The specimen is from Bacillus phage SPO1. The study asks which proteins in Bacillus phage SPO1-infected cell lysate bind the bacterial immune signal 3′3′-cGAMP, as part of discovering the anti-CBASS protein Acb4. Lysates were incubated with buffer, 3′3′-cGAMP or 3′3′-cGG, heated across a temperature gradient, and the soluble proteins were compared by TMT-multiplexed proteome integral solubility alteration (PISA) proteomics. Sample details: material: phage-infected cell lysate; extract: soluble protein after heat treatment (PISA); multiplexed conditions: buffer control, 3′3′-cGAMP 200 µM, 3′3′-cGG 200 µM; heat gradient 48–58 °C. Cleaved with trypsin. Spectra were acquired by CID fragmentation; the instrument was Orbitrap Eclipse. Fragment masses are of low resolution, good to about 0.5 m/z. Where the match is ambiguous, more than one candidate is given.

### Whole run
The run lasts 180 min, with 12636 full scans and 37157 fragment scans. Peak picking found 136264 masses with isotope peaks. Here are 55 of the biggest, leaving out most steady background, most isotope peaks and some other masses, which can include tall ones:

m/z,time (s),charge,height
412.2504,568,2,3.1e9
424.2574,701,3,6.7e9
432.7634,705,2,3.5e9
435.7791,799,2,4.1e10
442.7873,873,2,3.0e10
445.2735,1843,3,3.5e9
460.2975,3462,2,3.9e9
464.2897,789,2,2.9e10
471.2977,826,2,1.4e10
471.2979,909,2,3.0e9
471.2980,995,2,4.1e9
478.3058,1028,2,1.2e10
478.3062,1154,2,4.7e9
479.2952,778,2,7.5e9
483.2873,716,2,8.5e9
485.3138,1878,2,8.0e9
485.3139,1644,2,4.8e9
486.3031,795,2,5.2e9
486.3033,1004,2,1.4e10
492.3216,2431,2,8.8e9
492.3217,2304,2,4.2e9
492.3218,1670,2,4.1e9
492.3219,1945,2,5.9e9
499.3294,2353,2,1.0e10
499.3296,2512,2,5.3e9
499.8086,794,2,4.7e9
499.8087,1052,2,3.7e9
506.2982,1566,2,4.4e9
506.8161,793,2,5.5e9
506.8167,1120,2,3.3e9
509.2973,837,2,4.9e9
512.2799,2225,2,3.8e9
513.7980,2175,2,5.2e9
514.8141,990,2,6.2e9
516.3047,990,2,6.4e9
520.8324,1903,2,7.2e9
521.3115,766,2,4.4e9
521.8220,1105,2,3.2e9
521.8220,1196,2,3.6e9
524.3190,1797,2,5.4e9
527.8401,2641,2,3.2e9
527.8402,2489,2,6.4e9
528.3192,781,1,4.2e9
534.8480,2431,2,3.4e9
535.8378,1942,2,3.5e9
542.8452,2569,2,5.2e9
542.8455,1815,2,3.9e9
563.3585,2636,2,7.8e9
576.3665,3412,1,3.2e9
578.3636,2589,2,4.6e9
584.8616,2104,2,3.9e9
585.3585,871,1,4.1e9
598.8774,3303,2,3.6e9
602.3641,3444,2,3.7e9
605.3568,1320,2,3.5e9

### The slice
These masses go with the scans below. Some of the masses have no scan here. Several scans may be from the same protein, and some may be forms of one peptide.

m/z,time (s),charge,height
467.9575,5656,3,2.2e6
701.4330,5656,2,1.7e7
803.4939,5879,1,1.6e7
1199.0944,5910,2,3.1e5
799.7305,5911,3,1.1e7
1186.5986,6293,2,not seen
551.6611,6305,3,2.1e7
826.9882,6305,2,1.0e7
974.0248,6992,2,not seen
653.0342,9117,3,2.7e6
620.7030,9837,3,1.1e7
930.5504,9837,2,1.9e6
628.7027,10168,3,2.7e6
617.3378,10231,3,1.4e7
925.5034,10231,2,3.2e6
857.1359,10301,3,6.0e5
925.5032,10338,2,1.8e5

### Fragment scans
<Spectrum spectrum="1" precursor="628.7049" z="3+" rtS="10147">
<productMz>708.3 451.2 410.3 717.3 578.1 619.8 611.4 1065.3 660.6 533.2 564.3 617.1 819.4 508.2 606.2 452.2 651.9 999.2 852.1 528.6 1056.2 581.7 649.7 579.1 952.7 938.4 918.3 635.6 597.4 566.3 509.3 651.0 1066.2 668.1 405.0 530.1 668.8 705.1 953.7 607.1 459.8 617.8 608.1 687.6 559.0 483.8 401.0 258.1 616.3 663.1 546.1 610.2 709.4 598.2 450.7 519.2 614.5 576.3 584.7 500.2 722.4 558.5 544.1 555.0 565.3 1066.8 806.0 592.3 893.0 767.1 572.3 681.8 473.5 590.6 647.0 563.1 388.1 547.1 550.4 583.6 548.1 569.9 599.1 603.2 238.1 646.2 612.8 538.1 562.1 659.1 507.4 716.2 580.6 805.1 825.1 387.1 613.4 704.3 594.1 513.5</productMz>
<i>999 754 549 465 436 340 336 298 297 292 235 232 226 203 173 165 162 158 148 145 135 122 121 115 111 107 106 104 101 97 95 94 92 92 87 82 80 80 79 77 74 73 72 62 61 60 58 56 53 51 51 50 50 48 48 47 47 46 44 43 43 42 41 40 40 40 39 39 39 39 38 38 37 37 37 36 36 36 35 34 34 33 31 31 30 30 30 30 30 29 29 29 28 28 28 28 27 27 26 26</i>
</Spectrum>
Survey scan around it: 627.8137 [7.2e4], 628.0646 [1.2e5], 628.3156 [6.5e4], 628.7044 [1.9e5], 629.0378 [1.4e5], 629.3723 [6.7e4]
Fragment annotation: y1 = 451.2, y2 = 564.3, y4 = 722.4, y5 = 819.4, y5++ = 410.3, b5 = 918.3, b6 = 1065.3, b6++ = 533.2, b7++ = 581.7, b10++ = 717.3, b9-H2O++ = 651.9, b10-H2O++ = 708.3, a2 = 519.2, y1 isotope = 452.2, y2 isotope = 565.3, b6 isotope = 1066.2
Proposed peptide: (+304.21)-EIIEEFPASLK(+304.21)
Conf.: high

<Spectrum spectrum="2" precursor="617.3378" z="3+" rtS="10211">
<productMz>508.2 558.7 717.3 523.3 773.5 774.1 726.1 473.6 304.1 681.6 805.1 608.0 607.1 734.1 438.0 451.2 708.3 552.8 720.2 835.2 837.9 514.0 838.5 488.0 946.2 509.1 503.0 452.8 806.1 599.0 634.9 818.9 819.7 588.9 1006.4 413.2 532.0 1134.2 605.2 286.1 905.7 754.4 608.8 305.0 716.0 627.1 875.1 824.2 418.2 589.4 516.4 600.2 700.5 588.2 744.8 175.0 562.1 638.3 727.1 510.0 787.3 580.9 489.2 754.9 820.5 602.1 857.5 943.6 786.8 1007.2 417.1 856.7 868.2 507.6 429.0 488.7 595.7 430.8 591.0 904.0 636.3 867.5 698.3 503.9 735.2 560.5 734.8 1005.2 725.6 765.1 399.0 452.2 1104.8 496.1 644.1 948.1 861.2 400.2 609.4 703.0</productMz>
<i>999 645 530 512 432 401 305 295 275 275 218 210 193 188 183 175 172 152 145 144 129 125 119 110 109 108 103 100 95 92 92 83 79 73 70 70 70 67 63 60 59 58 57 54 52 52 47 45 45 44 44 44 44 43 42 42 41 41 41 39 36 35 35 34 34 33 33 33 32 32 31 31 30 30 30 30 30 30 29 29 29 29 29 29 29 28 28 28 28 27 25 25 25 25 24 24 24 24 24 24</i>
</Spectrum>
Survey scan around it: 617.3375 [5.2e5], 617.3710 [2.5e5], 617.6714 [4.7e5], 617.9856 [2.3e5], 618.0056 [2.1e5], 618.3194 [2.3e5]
Fragment annotation: y1 = 175.0, y2 = 304.1, y4 = 488.0, y6 = 734.1, y7 = 805.1, y8++ = 452.8, b1 = 418.2, b6++ = 438.0, b7 = 946.2, b7++ = 473.6, b8++ = 523.3, b9++ = 558.7, b12++ = 717.3, b13++ = 773.5, b14++ = 838.5, b8-H2O++ = 514.0, b10++ or y12-NH3++ = 608.0, b11++ or y13++ = 681.6, b12-H2O++ or y14-NH3++ = 708.3, y7 isotope = 806.1
Proposed peptide: (+304.21)-IAEEAGAVAVM(+15.99)ALER
Conf.: high

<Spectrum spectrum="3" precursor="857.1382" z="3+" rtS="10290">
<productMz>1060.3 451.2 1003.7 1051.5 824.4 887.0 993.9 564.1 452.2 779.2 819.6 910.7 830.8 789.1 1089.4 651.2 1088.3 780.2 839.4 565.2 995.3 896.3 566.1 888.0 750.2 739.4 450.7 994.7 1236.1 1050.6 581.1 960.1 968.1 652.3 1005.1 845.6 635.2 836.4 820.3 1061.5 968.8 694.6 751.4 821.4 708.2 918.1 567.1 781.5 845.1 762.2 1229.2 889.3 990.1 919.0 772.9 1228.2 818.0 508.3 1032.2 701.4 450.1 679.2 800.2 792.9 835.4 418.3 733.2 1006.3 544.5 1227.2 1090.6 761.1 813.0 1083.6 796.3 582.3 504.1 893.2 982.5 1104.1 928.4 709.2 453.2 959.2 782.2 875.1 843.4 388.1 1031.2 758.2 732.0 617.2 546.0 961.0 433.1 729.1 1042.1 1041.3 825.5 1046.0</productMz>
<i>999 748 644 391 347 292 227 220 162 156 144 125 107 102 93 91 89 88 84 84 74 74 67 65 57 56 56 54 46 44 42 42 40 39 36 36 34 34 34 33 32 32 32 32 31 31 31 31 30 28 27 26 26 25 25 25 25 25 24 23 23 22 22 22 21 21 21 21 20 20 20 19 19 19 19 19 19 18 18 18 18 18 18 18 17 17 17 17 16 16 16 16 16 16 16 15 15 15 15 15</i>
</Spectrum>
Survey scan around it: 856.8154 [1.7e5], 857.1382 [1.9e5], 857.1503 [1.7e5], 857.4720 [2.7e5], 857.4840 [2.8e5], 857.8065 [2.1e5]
Fragment annotation: y1 = 451.2, y2 = 564.1, y3 = 635.2, y4 = 750.2, y16++ = 1005.1, b4 = 708.2, b5 = 779.2, b8 = 1088.3, b15++ = 910.7, b17++ = 1003.7, y7-H2O = 1089.4, y14-H2O++ = 887.0, b5-NH3 = 762.2, b18-H2O++ or b18-NH3++ = 1051.5, y1 isotope = 452.2, y2 isotope = 565.2, b4 isotope = 709.2, y4 isotope = 751.4, b5 isotope = 780.2
Proposed peptide: (+304.21)-QAGFAPLVSTEGEDLDAIK(+304.21)
Conf.: high

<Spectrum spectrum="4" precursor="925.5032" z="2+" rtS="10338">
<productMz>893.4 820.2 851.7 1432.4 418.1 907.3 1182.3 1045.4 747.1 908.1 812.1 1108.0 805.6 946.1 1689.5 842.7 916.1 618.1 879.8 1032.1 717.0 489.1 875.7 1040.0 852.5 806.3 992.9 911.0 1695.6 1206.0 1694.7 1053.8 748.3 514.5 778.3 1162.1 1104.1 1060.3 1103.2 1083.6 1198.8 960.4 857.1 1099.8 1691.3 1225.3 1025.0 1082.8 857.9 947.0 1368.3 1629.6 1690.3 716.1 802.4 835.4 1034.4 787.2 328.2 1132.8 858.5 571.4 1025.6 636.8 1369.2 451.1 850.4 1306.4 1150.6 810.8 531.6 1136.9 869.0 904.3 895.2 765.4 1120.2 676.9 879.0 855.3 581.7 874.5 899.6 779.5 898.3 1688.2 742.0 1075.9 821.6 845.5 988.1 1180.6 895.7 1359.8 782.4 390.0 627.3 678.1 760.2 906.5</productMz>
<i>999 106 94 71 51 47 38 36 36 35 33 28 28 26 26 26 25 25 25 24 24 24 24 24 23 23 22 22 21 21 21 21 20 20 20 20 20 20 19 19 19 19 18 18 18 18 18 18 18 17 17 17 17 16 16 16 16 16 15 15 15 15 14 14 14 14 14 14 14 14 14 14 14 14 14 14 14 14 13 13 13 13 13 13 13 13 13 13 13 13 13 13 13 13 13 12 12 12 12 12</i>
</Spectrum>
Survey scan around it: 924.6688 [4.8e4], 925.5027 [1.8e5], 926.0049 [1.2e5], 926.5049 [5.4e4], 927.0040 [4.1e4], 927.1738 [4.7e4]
Fragment annotation: y14 = 1432.4, b1 = 418.1, b2 = 489.1, b4 = 747.1, b7 = 946.1, b8 = 1045.4, b7 isotope = 947.0
Proposed peptide: (+304.21)-IAEEAGAVAVM(+15.99)ALER
Conf.: fairly high

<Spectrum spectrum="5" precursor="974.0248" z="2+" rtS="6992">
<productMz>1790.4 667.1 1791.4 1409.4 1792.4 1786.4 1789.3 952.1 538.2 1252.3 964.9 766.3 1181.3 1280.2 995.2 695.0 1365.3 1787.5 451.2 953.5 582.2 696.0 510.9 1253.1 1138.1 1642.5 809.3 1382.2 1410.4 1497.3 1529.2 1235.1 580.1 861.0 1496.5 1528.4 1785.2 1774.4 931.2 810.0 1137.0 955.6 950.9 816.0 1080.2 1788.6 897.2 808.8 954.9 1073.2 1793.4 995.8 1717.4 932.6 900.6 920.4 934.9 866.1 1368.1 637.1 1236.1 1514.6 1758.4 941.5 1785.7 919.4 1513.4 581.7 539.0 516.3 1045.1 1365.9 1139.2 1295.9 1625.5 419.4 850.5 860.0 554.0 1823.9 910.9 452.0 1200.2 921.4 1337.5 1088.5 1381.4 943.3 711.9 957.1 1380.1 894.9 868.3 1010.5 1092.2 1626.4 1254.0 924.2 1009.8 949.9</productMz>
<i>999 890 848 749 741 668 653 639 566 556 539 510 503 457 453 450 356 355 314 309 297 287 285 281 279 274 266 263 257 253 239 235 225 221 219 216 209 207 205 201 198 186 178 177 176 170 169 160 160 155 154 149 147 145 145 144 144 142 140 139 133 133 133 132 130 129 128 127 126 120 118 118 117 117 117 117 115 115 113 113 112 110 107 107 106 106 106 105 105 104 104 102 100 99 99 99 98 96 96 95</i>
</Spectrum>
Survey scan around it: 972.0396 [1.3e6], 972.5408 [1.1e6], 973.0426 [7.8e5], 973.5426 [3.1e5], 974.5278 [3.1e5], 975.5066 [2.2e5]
Fragment annotation: y1 = 451.2, y2 = 538.2, y4 = 766.3, y5 = 952.1, y8 = 1252.3, y9 = 1365.3, y10 = 1528.4, b2 = 582.2, b3 = 695.0, b4 = 809.3, b5 = 866.1, b6 = 995.2, b7 = 1181.3, b8 = 1280.2, b9 = 1409.4, b10 = 1496.5, a2 = 554.0, y3 or a3 = 667.1, prec-H2O++ = 964.9, y1 isotope = 452.0, y2 isotope = 539.0, y8 isotope = 1253.1, b9 isotope = 1410.4, b10 isotope = 1497.3, y10 isotope = 1529.2
Proposed peptide: (+304.21)-NYINGEWVESK(+304.21)
Conf.: high

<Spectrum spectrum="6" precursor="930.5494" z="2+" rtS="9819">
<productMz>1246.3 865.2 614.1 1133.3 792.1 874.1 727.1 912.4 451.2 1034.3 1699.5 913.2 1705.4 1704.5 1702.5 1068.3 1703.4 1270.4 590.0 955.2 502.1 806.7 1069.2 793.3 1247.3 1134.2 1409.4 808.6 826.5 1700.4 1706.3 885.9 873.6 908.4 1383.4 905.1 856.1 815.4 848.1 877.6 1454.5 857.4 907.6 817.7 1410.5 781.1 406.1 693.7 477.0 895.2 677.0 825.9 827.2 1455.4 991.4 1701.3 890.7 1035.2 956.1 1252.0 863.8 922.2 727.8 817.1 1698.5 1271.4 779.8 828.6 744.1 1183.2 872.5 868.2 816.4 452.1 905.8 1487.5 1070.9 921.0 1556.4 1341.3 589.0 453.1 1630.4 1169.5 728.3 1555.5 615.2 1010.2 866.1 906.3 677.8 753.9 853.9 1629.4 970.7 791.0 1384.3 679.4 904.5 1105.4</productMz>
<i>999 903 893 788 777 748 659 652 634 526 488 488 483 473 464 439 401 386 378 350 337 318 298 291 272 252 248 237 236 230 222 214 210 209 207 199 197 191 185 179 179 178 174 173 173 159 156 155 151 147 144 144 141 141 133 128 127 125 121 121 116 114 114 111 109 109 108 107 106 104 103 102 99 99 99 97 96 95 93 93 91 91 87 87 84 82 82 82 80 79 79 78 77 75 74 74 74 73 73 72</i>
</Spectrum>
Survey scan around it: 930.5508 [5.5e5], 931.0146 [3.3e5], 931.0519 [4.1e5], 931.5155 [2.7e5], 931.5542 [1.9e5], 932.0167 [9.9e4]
Fragment annotation: y1 = 451.2, y2 = 614.1, y3 = 727.1, y5 = 955.2, y6 = 1068.3, y7 = 1183.2, y8 = 1270.4, y9 = 1383.4, y10 = 1454.5, y10++ = 727.8, b1 = 406.1, b2 = 477.0, b3 = 590.0, b4 = 677.0, b5 = 792.1, b6 = 905.1, b7 = 1034.3, b8 = 1133.3, b9 = 1246.3, b10 = 1409.4, a8 = 1105.4, y1 isotope = 452.1, y2 isotope = 615.2, b4 isotope = 677.8, b5 isotope = 793.3, y5 isotope = 956.1, b7 isotope = 1035.2, y6 isotope = 1069.2, b8 isotope = 1134.2, b9 isotope = 1247.3, y8 isotope = 1271.4, y9 isotope = 1384.3, b10 isotope = 1410.5, y10 isotope = 1455.4
Proposed peptide: (+304.21)-TALSDIEVIYK(+304.21)
Conf.: high

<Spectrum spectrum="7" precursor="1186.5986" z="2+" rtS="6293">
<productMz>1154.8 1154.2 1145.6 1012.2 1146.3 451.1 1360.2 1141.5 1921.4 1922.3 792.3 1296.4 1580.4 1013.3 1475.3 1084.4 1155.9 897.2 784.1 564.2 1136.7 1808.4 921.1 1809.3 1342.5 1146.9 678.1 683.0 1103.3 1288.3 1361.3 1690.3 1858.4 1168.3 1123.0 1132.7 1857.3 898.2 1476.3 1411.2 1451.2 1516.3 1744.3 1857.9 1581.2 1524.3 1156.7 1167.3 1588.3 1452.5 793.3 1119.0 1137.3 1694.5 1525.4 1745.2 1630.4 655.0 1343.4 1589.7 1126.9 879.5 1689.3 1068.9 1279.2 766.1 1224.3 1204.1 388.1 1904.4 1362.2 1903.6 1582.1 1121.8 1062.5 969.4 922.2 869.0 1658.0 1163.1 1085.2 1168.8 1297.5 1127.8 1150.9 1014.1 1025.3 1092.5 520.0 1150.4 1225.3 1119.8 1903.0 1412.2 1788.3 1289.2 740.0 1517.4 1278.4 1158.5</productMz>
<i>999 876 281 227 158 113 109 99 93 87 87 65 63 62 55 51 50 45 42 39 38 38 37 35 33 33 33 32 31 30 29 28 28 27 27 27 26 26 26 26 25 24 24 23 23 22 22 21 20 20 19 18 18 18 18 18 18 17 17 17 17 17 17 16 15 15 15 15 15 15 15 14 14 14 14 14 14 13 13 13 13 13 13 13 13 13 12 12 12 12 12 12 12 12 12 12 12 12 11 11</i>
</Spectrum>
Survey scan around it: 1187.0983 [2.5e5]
Fragment annotation: y1 = 451.1, y2 = 564.2, y3 = 678.1, y4 = 792.3, y5 = 921.1, y6 = 1084.4, y8 = 1360.2, y9 = 1475.3, b3 = 683.0, b4 = 784.1, b5 = 897.2, b6 = 1012.2, b7 = 1141.5, b8 = 1288.3, b9 = 1451.2, b10 = 1580.4, b12 = 1808.4, b13 = 1921.4, y8-H2O = 1342.5, y4 isotope = 793.3, b5 isotope = 898.2, y5 isotope = 922.2, b6 isotope = 1013.3, y6 isotope = 1085.2, b8 isotope = 1289.2, y8 isotope = 1361.3, y9 isotope = 1476.3, b10 isotope = 1581.2, b12 isotope = 1809.3, b13 isotope = 1922.3
Proposed peptide: (+304.21)-TNYTLDEM(+15.99)YENNIK(+304.21)
Conf.: high

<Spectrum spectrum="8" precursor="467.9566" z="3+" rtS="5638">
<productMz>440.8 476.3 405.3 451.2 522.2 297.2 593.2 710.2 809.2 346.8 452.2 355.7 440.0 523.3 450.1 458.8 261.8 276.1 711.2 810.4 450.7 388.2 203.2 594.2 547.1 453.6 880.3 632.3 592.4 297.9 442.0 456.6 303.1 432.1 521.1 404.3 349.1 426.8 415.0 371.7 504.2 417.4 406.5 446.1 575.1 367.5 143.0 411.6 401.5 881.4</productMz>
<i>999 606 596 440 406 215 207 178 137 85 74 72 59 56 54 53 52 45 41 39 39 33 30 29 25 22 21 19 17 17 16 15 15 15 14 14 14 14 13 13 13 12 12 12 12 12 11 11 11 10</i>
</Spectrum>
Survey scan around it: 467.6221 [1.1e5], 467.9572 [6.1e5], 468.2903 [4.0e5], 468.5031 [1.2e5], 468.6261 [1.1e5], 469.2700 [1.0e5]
Fragment annotation: y1 = 451.2, y2 = 522.2, y2++ = 261.8, y3 = 593.2, y3++ = 297.2, y4++ = 346.8, b2 = 547.1, b3 = 710.2, b4 = 809.2, b4++ = 405.3, b5 = 880.3, b5++ = 440.8, b6++ = 476.3, y1 isotope = 452.2, y2 isotope = 523.3, y3 isotope = 594.2, b3 isotope = 711.2, b4 isotope = 810.4, b5 isotope = 881.4
Proposed peptide: (+304.21)-EIYVAAK(+304.21)
Conf.: high

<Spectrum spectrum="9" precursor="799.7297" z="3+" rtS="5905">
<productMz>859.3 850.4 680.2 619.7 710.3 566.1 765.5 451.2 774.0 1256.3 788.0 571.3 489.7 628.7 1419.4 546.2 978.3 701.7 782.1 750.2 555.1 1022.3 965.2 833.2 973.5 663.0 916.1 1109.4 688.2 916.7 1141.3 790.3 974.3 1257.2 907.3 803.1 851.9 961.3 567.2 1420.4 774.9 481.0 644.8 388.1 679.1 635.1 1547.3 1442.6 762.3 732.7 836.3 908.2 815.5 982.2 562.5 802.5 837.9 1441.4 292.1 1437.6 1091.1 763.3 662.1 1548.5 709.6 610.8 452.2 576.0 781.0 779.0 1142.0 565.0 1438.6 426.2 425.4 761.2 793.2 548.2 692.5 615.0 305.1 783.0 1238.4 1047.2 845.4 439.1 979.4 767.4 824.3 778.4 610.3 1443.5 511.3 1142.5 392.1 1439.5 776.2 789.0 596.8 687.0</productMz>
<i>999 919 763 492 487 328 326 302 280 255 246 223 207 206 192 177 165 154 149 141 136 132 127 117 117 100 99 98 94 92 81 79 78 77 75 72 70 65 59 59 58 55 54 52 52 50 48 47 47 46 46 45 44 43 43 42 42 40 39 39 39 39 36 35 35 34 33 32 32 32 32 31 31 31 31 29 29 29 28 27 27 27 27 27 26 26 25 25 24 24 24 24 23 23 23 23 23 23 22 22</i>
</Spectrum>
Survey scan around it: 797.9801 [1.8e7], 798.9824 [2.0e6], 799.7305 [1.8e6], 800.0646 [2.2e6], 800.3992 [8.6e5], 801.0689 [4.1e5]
Fragment annotation: y1 = 451.2, y2 = 566.1, y3 = 680.2, y4 = 793.2, y5 = 850.4, y6 = 978.3, y6++ = 489.7, y7 = 1141.3, y7++ = 571.3, y8++ = 644.8, y9++ = 688.2, y12++ = 824.3, b1 = 392.1, b3 = 635.1, b4 = 750.2, b7 = 1022.3, b8 = 1109.4, b8++ = 555.1, b9 = 1256.3, b9++ = 628.7, b10 = 1419.4, b10++ = 710.3, b13++ = 859.3, b14++ = 916.1, y2-H2O = 548.2, b8-H2O++ = 546.2, b9-H2O++ = 619.7, b10-H2O++ or b10-NH3++ = 701.7, y11++ or b11++ = 774.0, b5-H2O or y5-NH3 = 833.2, b15-H2O++ or b15-NH3++ = 965.2, y1 isotope = 452.2, y2 isotope = 567.2, y6 isotope = 979.4, b9 isotope = 1257.2, b10 isotope = 1420.4
Proposed peptide: (+304.21)-SDQDTGNSFYQGLNDK(+304.21)
Conf.: high

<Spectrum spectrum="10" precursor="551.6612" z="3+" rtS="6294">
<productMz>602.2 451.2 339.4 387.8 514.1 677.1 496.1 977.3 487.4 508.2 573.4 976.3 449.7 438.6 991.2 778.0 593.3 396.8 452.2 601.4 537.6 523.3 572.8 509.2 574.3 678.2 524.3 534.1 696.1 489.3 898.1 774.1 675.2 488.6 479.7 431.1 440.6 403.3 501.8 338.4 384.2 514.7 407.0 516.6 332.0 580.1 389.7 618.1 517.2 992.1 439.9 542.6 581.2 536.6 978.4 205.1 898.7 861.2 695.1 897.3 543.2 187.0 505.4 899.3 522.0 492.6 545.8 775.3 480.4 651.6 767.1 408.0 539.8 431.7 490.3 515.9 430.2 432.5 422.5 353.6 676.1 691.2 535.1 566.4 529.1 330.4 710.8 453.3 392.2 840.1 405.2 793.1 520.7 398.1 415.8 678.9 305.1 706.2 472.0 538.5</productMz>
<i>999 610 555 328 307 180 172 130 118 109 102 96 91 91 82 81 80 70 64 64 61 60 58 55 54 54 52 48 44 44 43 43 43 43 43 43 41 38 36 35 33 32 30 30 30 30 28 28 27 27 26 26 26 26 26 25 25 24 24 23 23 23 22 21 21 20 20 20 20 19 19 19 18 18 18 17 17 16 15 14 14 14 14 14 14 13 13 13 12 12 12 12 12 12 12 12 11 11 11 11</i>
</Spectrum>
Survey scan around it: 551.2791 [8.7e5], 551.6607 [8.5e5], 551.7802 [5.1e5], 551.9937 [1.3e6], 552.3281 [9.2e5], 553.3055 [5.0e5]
Fragment annotation: y1 = 451.2, y2 = 580.1, y3 = 677.1, y3++ = 339.4, b3 = 618.1, b4 = 675.2, b5++ = 387.8, b7 = 976.3, b9++ = 602.2, y1 isotope = 452.2, b4 isotope = 676.1, y3 isotope = 678.2
Proposed peptide: (+304.21)-SIIGVSDPEK(+304.21)
Conf.: high

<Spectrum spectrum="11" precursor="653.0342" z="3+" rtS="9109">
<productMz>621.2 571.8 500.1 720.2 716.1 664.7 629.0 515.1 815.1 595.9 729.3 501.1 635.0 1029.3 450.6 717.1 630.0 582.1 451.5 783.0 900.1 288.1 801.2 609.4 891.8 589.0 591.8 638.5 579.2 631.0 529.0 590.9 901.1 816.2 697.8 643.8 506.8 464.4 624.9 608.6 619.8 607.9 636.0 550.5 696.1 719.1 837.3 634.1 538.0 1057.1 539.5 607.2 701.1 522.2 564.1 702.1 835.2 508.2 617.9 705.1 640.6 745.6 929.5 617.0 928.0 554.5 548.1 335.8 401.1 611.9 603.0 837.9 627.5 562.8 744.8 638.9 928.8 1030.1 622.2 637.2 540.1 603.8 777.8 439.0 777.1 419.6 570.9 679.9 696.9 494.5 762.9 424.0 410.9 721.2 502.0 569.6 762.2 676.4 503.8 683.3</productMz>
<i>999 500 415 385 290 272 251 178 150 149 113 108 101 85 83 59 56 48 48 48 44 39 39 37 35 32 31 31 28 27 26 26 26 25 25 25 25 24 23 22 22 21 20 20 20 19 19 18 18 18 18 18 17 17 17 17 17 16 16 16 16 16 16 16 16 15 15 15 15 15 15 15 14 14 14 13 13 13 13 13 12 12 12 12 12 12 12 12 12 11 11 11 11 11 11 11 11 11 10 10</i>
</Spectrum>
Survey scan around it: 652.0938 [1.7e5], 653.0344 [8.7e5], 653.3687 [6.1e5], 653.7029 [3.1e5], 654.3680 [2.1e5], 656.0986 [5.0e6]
Fragment annotation: y2 = 288.1, y4 = 500.1, y5 = 629.0, y6 = 716.1, y7 = 815.1, y8++ = 464.4, y9++ = 529.0, y11++ = 635.0, b3 = 590.9, b5 = 801.2, b6 = 900.1, b6++ = 450.6, b7 = 1029.3, b7++ = 515.1, b8++ = 571.8, b9++ = 621.2, b10++ = 664.7, b11++ = 729.3, b14++ = 891.8, b11-H2O++ = 720.2, y4 isotope = 501.1, y5 isotope = 630.0, y6 isotope = 717.1, y7 isotope = 816.2, b6 isotope = 901.1, b7 isotope = 1030.1
Proposed peptide: (+304.21)-QGTPLVEIVSEPDIR
Conf.: high

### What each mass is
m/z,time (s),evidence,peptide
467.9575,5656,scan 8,(+304.21)-EIYVAAK(+304.21)
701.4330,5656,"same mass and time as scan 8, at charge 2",(+304.21)-EIYVAAK(+304.21)
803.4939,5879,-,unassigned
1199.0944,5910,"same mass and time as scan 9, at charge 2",(+304.21)-SDQDTGNSFYQGLNDK(+304.21)
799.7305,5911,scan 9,(+304.21)-SDQDTGNSFYQGLNDK(+304.21)
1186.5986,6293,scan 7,(+304.21)-TNYTLDEM(+15.99)YENNIK(+304.21)
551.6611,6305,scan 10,(+304.21)-SIIGVSDPEK(+304.21)
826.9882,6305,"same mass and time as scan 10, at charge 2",(+304.21)-SIIGVSDPEK(+304.21)
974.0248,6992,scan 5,(+304.21)-NYINGEWVESK(+304.21)
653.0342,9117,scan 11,(+304.21)-QGTPLVEIVSEPDIR
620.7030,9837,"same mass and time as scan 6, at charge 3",(+304.21)-TALSDIEVIYK(+304.21)
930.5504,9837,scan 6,(+304.21)-TALSDIEVIYK(+304.21)
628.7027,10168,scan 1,(+304.21)-EIIEEFPASLK(+304.21)
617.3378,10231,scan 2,(+304.21)-IAEEAGAVAVM(+15.99)ALER
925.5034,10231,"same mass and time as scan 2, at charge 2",(+304.21)-IAEEAGAVAVM(+15.99)ALER
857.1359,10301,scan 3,(+304.21)-QAGFAPLVSTEGEDLDAIK(+304.21)
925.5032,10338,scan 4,(+304.21)-IAEEAGAVAVM(+15.99)ALER